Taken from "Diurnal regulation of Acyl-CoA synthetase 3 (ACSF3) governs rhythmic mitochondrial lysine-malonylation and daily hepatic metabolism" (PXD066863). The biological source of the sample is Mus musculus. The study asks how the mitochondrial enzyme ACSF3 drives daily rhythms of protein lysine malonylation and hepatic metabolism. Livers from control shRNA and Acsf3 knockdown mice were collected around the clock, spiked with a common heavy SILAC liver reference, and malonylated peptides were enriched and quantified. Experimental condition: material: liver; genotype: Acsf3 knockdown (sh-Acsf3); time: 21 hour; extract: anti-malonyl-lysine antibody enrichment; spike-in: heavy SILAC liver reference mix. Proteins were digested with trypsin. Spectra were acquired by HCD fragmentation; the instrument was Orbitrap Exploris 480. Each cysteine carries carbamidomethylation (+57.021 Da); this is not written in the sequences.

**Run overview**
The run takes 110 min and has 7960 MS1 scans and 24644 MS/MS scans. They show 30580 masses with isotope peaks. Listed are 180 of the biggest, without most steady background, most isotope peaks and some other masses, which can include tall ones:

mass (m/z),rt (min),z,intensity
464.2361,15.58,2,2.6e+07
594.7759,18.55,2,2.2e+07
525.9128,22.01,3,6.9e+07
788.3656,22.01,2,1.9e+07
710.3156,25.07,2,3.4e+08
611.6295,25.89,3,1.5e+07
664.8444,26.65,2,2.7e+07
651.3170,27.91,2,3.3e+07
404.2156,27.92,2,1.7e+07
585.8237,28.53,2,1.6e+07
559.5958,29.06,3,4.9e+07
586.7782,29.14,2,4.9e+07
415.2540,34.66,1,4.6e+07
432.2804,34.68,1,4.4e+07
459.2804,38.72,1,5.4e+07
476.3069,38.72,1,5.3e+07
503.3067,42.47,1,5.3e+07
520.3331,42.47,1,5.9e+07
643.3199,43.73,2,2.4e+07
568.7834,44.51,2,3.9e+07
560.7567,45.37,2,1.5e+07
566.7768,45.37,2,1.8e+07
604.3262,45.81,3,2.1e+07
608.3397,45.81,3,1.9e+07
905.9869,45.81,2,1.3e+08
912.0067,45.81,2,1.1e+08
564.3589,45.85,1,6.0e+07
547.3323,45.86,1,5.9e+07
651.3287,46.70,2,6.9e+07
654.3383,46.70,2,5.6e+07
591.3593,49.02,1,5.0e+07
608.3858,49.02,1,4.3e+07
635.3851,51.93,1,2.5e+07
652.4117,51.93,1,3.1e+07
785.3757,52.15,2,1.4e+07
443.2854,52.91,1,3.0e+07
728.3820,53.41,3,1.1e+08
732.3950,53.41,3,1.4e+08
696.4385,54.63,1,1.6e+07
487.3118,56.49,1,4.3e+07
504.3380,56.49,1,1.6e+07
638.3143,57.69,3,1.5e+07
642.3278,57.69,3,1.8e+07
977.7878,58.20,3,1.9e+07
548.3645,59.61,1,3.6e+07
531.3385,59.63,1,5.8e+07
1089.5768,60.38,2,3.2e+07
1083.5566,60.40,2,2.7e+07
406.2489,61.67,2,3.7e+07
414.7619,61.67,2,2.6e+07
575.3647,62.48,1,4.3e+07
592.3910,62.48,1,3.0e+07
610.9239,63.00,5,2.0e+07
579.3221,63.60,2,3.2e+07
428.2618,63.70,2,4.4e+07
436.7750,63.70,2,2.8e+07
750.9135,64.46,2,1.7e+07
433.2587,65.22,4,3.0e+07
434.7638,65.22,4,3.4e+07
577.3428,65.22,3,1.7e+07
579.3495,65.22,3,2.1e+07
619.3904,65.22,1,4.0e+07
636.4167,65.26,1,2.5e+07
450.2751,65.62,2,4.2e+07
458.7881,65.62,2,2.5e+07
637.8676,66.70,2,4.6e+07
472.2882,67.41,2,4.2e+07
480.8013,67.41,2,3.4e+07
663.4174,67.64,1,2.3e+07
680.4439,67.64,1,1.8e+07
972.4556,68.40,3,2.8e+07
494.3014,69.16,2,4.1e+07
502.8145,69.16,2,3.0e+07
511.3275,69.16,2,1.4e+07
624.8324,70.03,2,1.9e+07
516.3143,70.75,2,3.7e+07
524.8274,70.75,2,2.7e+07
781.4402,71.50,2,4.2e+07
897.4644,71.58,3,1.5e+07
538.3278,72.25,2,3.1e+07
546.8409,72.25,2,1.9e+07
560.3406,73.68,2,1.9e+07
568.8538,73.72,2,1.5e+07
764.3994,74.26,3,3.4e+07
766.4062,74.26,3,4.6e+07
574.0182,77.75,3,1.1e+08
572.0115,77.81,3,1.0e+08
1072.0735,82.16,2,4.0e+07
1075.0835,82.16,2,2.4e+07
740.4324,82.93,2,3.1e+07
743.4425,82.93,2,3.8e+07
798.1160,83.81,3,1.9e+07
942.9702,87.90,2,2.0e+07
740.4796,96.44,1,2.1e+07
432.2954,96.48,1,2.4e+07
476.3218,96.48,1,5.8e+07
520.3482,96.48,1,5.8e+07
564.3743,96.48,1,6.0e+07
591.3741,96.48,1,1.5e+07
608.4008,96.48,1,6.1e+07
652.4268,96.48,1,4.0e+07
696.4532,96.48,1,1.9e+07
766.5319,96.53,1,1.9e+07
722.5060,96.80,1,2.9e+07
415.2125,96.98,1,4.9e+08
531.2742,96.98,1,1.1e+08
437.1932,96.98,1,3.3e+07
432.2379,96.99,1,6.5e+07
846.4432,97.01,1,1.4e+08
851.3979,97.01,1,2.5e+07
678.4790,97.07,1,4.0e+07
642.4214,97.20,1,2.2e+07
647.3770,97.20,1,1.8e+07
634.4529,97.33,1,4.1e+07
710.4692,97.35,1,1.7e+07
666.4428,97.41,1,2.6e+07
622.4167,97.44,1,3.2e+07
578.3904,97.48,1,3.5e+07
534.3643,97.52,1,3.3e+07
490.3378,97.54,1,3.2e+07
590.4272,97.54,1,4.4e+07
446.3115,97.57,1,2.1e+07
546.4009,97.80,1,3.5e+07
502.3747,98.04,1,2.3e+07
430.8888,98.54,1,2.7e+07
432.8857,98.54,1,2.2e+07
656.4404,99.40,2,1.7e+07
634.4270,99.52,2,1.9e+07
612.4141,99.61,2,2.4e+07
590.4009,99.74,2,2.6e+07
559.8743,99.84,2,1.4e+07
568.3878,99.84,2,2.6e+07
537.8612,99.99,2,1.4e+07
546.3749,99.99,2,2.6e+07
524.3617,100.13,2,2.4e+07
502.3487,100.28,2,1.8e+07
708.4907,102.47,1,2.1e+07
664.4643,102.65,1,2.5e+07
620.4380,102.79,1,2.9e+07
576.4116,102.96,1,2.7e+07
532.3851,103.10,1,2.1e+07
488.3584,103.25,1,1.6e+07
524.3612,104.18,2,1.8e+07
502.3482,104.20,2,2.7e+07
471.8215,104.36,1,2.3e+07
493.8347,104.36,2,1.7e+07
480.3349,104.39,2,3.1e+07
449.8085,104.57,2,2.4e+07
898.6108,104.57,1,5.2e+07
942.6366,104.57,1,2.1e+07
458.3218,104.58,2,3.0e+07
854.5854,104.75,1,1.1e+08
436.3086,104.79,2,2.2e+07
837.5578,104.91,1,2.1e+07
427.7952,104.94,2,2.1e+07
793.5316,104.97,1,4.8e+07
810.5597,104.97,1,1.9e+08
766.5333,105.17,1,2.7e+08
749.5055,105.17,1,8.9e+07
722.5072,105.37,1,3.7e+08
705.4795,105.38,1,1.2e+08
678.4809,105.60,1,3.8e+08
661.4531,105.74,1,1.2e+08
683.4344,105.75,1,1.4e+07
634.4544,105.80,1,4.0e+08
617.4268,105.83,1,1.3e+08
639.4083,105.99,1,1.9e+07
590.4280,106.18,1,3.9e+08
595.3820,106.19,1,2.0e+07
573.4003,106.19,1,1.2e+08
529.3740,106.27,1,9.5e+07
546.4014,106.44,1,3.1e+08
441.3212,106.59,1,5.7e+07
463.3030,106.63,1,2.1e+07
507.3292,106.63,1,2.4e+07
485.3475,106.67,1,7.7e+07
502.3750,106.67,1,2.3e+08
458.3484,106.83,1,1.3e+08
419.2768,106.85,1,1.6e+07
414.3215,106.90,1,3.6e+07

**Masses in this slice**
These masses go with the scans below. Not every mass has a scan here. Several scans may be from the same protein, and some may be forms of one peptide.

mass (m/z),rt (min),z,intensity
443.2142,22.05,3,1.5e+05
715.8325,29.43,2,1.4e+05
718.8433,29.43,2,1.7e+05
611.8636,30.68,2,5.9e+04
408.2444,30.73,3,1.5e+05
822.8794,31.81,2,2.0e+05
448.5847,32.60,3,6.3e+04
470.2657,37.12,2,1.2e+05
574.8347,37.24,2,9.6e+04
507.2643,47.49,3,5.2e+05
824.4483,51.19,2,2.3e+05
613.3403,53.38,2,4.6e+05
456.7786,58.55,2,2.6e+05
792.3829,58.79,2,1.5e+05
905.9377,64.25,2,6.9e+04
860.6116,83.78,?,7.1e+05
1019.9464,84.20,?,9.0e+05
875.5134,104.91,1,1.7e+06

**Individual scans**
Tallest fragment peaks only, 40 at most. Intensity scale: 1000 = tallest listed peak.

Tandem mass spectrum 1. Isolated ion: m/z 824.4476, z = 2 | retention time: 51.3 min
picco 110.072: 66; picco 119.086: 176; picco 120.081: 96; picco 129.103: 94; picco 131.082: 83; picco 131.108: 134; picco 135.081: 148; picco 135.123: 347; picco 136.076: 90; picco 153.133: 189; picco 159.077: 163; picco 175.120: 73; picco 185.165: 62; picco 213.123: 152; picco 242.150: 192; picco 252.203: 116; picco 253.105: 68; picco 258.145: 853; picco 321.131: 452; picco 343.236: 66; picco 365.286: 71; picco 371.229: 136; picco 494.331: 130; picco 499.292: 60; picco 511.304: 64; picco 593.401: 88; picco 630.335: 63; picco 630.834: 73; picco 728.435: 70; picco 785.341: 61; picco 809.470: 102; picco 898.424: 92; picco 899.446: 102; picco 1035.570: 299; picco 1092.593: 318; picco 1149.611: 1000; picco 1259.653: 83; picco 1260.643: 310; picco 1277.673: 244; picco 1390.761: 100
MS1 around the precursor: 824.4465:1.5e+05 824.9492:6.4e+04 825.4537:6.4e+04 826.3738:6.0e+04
Peak labels: 153.133: y1 | 252.203: y2 | 365.286: y3 | 494.331: y4 | 593.401: y5 | 809.470: y7 | 1035.570: y9 | 1092.593: y10 | 1149.611: y11 | 1277.673: y12 | 1390.761: y13 | 159.077: b2 | 258.145: b3 | 371.229: b4 | 499.292: b5 | 135.123: y1-H2O | 1259.653: y12-H2O | 1260.643: y12-NH3 | 630.335: y12-H2O++ | 630.834: y12-NH3++ | 131.082: a2 | 343.236: a4 | 242.150: LQ internal
Top hit: TGVLQGGPESEVEIVK[Label:13C(6)]
Assignment confidence: 0.99
From: Pyruvate kinase PKLR (Pklr, P53657)

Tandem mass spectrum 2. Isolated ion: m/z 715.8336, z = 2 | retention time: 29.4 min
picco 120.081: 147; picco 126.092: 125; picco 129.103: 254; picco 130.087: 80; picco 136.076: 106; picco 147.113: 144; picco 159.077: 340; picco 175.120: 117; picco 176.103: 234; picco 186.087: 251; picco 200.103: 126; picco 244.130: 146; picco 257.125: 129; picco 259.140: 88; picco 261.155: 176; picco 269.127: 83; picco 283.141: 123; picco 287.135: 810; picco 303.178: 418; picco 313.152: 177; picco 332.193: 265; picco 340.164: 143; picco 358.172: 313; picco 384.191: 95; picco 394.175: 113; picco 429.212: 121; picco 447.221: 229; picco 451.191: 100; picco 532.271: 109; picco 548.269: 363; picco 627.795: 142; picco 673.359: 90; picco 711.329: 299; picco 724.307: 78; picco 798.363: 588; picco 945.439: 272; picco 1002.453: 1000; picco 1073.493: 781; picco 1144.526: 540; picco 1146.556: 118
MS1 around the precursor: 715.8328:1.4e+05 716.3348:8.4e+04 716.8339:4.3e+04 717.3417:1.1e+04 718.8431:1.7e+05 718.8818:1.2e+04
Peak labels: 147.113: y1 | 261.155: y2 | 332.193: y3 | 447.221: y4 | 548.269: y5 | 711.329: y6 | 798.363: y7 | 945.439: y8 | 1002.453: y9 | 1073.493: y10 | 1144.526: y11 | 159.077: b2 | 287.135: b3 | 358.172: b4 | 429.212: b5 | 129.103: y1-H2O | 130.087: y1-NH3 | 244.130: y2-NH3 | 627.795: y12-H2O++ | 269.127: b3-H2O | 340.164: b4-H2O | 259.140: a3 | 186.087: GQ internal | 200.103: QA internal | 257.125: GQA internal | 120.081: Imm-F | 136.076: Imm-Y
Top hit: TGQAAGFSYTDANK
Assignment confidence: 0.99
From: Cytochrome c, somatic (Cycs, P62897)

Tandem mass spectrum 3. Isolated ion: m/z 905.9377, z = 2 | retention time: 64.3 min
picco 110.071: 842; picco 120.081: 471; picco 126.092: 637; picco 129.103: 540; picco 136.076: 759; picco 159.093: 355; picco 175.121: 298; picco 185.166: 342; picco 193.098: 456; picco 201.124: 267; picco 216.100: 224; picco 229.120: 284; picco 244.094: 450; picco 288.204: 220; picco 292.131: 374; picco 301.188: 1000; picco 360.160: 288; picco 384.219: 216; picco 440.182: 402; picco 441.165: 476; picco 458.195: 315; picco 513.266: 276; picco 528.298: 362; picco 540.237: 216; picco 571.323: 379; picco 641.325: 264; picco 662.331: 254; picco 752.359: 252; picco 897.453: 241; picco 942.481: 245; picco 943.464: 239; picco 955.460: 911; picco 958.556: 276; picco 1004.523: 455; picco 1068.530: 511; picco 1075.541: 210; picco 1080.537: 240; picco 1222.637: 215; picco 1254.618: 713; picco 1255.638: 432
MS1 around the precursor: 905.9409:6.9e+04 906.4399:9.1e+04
Peak labels: 384.219: y4 | 513.266: y5 | 641.325: y6 | 955.460: y8 | 1068.530: y9 | 1254.618: y10 | 244.094: b2 | 458.195: b4 | 752.359: y7-NH3 | 440.182: b4-H2O | 441.165: b4-NH3 | 540.237: b5-NH3 | 216.100: a2 | 159.093: Imm-W
Top hit: QDVDVWLWQQEGSSK[Label:13C(6)]
Assignment confidence: 0.99
From: 3-hydroxyanthranilate 3,4-dioxygenase (Haao, Q78JT3)

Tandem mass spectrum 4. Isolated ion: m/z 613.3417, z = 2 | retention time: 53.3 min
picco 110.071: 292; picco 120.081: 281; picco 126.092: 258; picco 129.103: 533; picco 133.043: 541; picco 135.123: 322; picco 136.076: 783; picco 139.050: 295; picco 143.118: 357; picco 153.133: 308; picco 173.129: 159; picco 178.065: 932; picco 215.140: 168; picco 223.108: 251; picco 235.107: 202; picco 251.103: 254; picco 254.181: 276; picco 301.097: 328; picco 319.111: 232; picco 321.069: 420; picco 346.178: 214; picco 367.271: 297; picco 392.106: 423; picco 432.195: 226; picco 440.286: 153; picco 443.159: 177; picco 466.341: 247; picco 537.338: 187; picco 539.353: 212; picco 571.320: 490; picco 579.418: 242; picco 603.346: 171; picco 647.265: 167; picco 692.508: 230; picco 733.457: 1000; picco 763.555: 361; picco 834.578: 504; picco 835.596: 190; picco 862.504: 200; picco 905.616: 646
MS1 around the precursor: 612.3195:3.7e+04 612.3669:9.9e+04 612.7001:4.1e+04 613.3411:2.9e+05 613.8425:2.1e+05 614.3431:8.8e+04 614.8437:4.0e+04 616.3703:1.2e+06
Peak labels: 153.133: y1 | 254.181: y2 | 579.418: y5 | 692.508: y6 | 834.578: y8 | 905.616: y9 | 321.069: b2 | 392.106: b3 | 647.265: b6 | 135.123: y1-H2O | 133.043: a1
Top hit: CCAAAIIVLTK[Label:13C(6)]
Assignment confidence: 0.99
From: Pyruvate kinase PKLR (Pklr, P53657)

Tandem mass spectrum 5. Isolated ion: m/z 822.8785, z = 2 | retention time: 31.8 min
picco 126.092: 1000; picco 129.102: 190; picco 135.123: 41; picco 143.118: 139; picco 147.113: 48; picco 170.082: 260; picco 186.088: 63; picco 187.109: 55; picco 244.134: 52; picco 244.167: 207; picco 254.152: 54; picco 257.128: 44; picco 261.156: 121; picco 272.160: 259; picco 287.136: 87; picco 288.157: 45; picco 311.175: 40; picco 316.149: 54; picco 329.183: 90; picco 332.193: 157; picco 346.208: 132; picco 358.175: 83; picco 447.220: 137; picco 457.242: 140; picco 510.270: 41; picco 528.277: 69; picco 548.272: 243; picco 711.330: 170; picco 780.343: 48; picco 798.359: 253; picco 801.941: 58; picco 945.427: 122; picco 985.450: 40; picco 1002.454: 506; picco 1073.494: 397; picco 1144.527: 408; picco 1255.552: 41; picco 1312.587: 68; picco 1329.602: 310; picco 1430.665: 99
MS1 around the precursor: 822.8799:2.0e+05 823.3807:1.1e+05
Compared with scan 2, this peptide measures about 214.09 Da heavier. Shared peaks include scan 2's y4, y5, y6, y7, y8, y9, y10 and y11.
Peak labels: 147.113: y1 | 261.156: y2 | 332.193: y3 | 447.220: y4 | 548.272: y5 | 711.330: y6 | 798.359: y7 | 945.427: y8 | 1002.454: y9 | 1073.494: y10 | 1144.527: y11 | 1329.602: y13 | 1430.665: y14 | 316.149: b2 | 129.102: y1-H2O | 780.343: y7-H2O | 1255.552: y12-NH3 | 1312.587: y13-NH3 | 187.109: a1 | 288.157: a2 | 186.088: GQ internal | 287.136: TGQ internal | 358.175: TGQA internal
Top hit: K[Malonyl]TGQAAGFSYTDANK
Assignment confidence: 0.99
From: Cytochrome c, somatic (Cycs, P62897)

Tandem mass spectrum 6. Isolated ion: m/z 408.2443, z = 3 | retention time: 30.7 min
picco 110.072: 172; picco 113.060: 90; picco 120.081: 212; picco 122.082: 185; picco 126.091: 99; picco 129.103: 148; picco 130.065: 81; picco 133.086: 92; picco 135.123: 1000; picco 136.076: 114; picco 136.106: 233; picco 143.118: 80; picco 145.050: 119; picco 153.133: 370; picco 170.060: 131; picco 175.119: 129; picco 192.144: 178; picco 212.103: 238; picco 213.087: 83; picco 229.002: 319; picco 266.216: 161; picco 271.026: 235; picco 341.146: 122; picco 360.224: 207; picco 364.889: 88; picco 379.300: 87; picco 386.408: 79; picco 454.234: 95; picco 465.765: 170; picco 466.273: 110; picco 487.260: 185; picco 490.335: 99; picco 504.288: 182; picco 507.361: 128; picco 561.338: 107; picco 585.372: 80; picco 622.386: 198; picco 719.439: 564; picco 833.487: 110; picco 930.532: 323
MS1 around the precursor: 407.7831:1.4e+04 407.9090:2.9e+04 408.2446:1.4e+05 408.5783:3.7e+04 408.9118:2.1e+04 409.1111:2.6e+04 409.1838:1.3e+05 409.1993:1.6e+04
Peak labels: 153.133: y1 | 266.216: y2 | 379.300: y3 | 507.361: y4 | 622.386: y5 | 719.439: y6 | 360.224: y6++ | 833.487: y7 | 930.532: y8 | 465.765: y8++ | 561.338: y10++ | 504.288: b5 | 135.123: y1-H2O | 136.106: y1-NH3 | 490.335: y4-NH3 | 487.260: b5-NH3 | 192.144: GK[Label:13C(6)] internal | 212.103: PN internal | 213.087: PD internal | 341.146: PDQ internal
Top hit: TGK[Label:13C(6)]PNPDQLLK[Label:13C(6)]
Assignment confidence: 0.99
From: 3-hydroxyanthranilate 3,4-dioxygenase (Haao, Q78JT3)

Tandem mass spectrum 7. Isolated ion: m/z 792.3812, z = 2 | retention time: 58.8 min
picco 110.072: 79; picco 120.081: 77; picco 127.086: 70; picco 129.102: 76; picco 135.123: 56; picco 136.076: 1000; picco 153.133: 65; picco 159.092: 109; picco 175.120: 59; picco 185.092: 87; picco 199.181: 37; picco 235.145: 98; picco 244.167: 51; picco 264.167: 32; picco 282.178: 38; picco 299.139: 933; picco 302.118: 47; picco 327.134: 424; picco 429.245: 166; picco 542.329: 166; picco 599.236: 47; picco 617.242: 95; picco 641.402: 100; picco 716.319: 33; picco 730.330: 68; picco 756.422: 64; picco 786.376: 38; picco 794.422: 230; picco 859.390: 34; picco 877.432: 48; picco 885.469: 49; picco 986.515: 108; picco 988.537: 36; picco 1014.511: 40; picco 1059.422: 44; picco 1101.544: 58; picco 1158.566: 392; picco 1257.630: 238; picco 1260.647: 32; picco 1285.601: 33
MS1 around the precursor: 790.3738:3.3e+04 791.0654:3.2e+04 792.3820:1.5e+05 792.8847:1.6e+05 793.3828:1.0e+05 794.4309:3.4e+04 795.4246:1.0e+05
Peak labels: 153.133: y1 | 282.178: y2 | 429.245: y3 | 542.329: y4 | 641.402: y5 | 756.422: y6 | 885.469: y7 | 986.515: y8 | 1101.544: y9 | 1158.566: y10 | 1257.630: y11 | 327.134: b2 | 135.123: y1-H2O | 264.167: y2-H2O | 299.139: a2 | 120.081: Imm-F | 136.076: Imm-Y
Top hit: YYVGDTEDVLFEK[Label:13C(6)]
Assignment confidence: 0.99
From: 3-hydroxyanthranilate 3,4-dioxygenase (Haao, Q78JT3)

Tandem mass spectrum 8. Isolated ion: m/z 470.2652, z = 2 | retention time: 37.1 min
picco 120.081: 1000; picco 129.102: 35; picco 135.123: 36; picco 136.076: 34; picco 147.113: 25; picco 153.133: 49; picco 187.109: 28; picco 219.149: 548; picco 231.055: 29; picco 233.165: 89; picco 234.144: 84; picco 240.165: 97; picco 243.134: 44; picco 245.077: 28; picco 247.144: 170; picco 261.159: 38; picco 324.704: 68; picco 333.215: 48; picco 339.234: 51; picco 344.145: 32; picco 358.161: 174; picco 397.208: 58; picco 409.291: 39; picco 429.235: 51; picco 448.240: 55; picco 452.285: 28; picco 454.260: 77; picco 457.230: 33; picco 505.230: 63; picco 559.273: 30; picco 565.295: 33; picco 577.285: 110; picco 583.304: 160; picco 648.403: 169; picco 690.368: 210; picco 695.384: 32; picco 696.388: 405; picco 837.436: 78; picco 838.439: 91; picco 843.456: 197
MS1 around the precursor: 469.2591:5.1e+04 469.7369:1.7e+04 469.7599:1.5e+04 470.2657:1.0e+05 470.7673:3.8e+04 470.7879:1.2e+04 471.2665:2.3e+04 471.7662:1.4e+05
Peak labels: 153.133: y1 | 452.285: y4 | 648.403: y6 | 324.704: y6++ | 135.123: y1-H2O | 397.208: PVEA internal | 120.081: Imm-F
Top hit: GSFPVEAVK[Label:13C(6)]
Assignment confidence: 0.25
From: Pyruvate kinase PKLR (Pklr, P53657), if the peptide is right

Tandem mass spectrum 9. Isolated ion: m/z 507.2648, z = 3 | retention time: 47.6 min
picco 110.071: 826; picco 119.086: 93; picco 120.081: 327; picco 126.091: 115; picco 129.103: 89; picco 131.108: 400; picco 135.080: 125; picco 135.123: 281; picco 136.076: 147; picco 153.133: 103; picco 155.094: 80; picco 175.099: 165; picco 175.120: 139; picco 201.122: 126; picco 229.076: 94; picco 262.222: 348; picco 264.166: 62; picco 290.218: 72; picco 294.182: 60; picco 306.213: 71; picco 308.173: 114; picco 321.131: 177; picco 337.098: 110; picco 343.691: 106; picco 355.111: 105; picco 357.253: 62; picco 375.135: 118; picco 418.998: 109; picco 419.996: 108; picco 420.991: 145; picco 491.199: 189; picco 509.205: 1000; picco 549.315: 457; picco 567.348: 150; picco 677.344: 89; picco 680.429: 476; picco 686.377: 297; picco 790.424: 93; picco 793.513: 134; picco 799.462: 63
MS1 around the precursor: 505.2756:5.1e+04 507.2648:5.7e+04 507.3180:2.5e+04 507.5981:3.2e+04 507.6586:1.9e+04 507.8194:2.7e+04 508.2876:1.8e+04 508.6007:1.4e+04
Peak labels: 175.120: y1 | 549.315: y5 | 686.377: y6 | 343.691: y6++ | 799.462: y7 | 308.173: LHG internal | 110.071: Imm-H | 120.081: Imm-F
Top hit: HK[Malonyl]TGPNLHGLFGR
Assignment confidence: 0.90
From: Cytochrome c, somatic (Cycs, P62897)

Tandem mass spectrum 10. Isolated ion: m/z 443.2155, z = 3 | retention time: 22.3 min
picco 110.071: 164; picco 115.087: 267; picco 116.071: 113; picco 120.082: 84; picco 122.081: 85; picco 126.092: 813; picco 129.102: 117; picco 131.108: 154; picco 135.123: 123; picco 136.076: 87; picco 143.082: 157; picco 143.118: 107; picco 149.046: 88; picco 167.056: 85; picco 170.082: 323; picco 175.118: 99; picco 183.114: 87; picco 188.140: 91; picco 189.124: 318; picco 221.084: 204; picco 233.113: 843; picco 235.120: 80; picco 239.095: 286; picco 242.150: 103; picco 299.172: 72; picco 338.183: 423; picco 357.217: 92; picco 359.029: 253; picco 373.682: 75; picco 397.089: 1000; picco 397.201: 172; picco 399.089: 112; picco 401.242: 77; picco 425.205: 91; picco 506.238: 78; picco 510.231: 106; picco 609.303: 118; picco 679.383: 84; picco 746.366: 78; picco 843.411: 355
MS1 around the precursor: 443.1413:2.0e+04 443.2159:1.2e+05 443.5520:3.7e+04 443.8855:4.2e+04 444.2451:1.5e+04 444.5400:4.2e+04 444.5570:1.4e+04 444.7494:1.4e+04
Peak labels: 175.118: y1 | 338.183: y2 | 510.231: y4 | 609.303: y5 | 746.366: y6 | 373.682: y6++ | 843.411: y7 | 143.082: b2 | 115.087: a2 | 506.238: PHVGD internal | 110.071: Imm-H | 136.076: Imm-Y
Top hit: AAK[Malonyl]QPHVGDYR
Assignment confidence: 0.90
From: Proteasome activator complex subunit 1 (Psme1, P97371)

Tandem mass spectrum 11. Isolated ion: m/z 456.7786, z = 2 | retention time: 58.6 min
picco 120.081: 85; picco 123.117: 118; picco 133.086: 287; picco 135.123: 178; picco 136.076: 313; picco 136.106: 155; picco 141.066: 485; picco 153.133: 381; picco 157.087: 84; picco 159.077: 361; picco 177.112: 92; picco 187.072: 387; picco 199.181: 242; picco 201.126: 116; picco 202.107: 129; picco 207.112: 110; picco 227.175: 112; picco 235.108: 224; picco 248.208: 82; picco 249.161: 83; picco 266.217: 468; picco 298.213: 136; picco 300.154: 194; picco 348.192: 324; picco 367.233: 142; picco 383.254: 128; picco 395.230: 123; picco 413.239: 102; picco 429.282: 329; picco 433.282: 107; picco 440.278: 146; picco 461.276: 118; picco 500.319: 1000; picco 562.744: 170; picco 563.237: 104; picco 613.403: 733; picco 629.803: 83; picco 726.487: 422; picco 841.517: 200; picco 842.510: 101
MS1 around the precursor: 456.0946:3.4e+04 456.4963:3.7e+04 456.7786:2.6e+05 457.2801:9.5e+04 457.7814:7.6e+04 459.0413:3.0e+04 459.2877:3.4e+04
Peak labels: 153.133: y1 | 266.217: y2 | 429.282: y3 | 500.319: y4 | 613.403: y5 | 726.487: y6 | 841.517: y7 | 187.072: b2 | 300.154: b3 | 413.239: b4 | 135.123: y1-H2O | 136.106: y1-NH3 | 248.208: y2-H2O | 395.230: b4-H2O | 159.077: a2 | 199.181: LI-CO internal | 207.112: AY-CO internal | 227.175: LI internal | 235.108: AY internal | 298.213: LIA internal | 348.192: IAY internal | 461.276: LIAY internal | 136.076: Imm-Y
Top hit: ADLIAYLK[Label:13C(6)]
Assignment confidence: 0.99
From: Cytochrome c, somatic (Cycs, P62897)

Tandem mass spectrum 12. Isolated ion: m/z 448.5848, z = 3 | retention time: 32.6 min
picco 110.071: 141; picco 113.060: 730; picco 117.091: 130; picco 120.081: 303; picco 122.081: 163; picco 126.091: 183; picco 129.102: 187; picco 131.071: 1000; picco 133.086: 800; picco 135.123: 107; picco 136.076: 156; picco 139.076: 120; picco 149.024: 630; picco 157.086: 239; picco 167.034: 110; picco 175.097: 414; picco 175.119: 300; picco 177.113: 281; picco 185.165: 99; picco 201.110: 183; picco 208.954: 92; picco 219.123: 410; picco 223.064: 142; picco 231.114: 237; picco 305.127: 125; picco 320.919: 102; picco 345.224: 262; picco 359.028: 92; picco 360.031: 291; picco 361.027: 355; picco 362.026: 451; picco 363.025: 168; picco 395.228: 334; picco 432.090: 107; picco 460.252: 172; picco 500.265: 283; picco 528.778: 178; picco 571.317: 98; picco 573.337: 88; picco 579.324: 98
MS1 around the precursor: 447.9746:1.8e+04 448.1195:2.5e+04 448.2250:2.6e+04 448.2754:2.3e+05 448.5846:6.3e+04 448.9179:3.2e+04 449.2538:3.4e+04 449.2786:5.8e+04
Peak labels: 175.119: y1 | 345.224: y3 | 460.252: y4 | 573.337: y5 | 500.265: b8++ | 528.778: b9++
Top hit: RRLESELDGLR
Assignment confidence: 0.90
From: 3-hydroxyanthranilate 3,4-dioxygenase (Haao, Q78JT3)

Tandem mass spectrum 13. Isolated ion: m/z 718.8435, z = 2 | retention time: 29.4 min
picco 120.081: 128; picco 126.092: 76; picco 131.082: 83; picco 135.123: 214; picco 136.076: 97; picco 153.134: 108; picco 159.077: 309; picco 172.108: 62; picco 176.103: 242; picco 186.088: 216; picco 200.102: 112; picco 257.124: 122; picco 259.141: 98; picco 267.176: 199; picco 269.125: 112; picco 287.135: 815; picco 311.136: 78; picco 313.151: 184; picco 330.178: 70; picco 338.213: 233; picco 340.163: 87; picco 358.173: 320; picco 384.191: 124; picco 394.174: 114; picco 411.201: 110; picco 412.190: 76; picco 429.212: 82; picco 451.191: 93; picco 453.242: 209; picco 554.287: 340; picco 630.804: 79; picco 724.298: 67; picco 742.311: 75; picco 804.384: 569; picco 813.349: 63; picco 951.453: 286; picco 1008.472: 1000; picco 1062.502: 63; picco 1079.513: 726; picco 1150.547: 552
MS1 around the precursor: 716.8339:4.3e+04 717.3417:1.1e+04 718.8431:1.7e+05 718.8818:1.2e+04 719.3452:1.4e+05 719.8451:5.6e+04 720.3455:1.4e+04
Against scan 2, this peptide measures about 6.02 Da heavier. Recurring here: scan 2's b2, b3, b4 and b5. Moved by the same mass: that scan's y1 to 153.134, y2 to 267.176, y3 to 338.213, y4 to 453.242, y5 to 554.287.
Peak labels: 153.134: y1 | 267.176: y2 | 338.213: y3 | 453.242: y4 | 554.287: y5 | 804.384: y7 | 951.453: y8 | 1008.472: y9 | 1079.513: y10 | 1150.547: y11 | 159.077: b2 | 287.135: b3 | 358.173: b4 | 429.212: b5 | 135.123: y1-H2O | 630.804: y12-H2O++ | 269.125: b3-H2O | 340.163: b4-H2O | 411.201: b5-H2O | 131.082: a2 | 259.141: a3 | 330.178: a4 | 172.108: QA-CO internal | 186.088: GQ internal | 200.102: QA internal | 257.124: GQA internal | 120.081: Imm-F | 136.076: Imm-Y
Top hit: TGQAAGFSYTDANK[Label:13C(6)]
Assignment confidence: 0.99
From: Cytochrome c, somatic (Cycs, P62897)

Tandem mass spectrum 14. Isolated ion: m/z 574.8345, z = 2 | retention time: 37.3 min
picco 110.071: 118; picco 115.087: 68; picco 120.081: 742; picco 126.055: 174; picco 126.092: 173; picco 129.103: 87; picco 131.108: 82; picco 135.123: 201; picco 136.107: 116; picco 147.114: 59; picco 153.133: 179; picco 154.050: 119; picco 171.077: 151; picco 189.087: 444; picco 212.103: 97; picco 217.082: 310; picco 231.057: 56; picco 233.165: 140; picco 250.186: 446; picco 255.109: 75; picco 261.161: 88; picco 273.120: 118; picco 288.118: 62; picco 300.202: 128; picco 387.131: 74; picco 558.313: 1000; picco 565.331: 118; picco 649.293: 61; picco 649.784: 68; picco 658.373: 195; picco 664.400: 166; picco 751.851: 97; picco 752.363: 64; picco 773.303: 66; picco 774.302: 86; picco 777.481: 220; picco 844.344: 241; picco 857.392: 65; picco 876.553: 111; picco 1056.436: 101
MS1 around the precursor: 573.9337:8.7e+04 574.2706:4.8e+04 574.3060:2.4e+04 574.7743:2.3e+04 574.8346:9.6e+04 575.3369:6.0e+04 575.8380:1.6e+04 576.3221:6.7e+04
Peak labels: 153.133: y1 | 250.186: y2 | 565.331: y5 | 664.400: y6 | 777.481: y7 | 876.553: y8 | 273.120: b3 | 135.123: y1-H2O | 136.107: y1-NH3 | 255.109: b3-H2O
Top hit: GSQVLVTVDPK[Label:13C(6)]
Assignment confidence: 0.99
From: Pyruvate kinase PKLR (Pklr, P53657)

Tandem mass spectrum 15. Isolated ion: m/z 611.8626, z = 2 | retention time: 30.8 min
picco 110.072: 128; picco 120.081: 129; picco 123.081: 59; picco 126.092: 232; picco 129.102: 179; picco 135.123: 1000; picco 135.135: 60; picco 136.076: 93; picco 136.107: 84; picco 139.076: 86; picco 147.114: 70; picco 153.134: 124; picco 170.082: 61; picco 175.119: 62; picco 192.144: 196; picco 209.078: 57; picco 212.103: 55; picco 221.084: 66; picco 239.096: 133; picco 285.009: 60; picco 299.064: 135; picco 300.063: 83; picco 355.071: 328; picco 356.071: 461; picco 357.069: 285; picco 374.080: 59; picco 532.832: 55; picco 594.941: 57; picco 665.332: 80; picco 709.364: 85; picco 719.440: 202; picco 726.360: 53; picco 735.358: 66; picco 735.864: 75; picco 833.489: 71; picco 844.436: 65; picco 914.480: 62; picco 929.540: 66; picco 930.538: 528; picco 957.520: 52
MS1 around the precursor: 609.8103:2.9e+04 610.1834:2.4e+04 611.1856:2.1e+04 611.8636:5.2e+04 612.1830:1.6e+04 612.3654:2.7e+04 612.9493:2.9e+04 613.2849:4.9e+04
Same neutral mass as scan 6, in a different charge state and at about the same time. The peaks in common include scan 6's y1, y6, y7 and y8.
Peak labels: 153.134: y1 | 719.440: y6 | 833.489: y7 | 930.538: y8 | 532.832: y9++ | 844.436: b8 | 957.520: b9 | 135.123: y1-H2O | 136.107: y1-NH3 | 665.332: PNPDQL internal
Top hit: TGK[Label:13C(6)]PNPDQLLK[Label:13C(6)]
Assignment confidence: 0.99
From: 3-hydroxyanthranilate 3,4-dioxygenase (Haao, Q78JT3)

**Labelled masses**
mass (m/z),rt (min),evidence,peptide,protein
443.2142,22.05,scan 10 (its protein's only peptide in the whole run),AAK[Malonyl]QPHVGDYR,Psme1 (rests on one peptide)
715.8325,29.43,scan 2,TGQAAGFSYTDANK,Cycs
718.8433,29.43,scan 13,TGQAAGFSYTDANK[Label:13C(6)],Cycs
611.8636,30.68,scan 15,TGK[Label:13C(6)]PNPDQLLK[Label:13C(6)],Haao
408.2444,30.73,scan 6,TGK[Label:13C(6)]PNPDQLLK[Label:13C(6)],Haao
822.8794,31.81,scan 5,K[Malonyl]TGQAAGFSYTDANK,Cycs
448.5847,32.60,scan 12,RRLESELDGLR,Haao
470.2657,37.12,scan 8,GSFPVEAVK[Label:13C(6)] (only a guess),"Pklr, if the peptide is right"
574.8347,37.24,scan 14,GSQVLVTVDPK[Label:13C(6)],Pklr
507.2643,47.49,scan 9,HK[Malonyl]TGPNLHGLFGR,Cycs
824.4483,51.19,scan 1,TGVLQGGPESEVEIVK[Label:13C(6)],Pklr
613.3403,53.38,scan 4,CCAAAIIVLTK[Label:13C(6)],Pklr
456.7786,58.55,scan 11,ADLIAYLK[Label:13C(6)],Cycs
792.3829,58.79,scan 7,YYVGDTEDVLFEK[Label:13C(6)],Haao
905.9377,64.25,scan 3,QDVDVWLWQQEGSSK[Label:13C(6)],Haao
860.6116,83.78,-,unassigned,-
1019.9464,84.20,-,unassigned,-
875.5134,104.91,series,"probably an ethoxylated polymer, one of a series 44.026 Da apart in neutral mass",-

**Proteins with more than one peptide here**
- Scans 1, 4 and 14: 3 peptides of Pyruvate kinase PKLR (Pklr, P53657). These scans cover residues 164-190 and 466-476 of its 574 residues. Scan 8 may belong here too.
- Scans 2, 5, 9, 11 and 13: 4 peptides of Cytochrome c, somatic (Cycs, P62897). These scans cover residues 27-54 and 93-100 of its 105 residues.
- Scans 3, 6, 7, 12 and 15: 4 peptides of 3-hydroxyanthranilate 3,4-dioxygenase (Haao, Q78JT3). These scans cover residues 107-130, 156-166 and 224-238 of its 286 residues.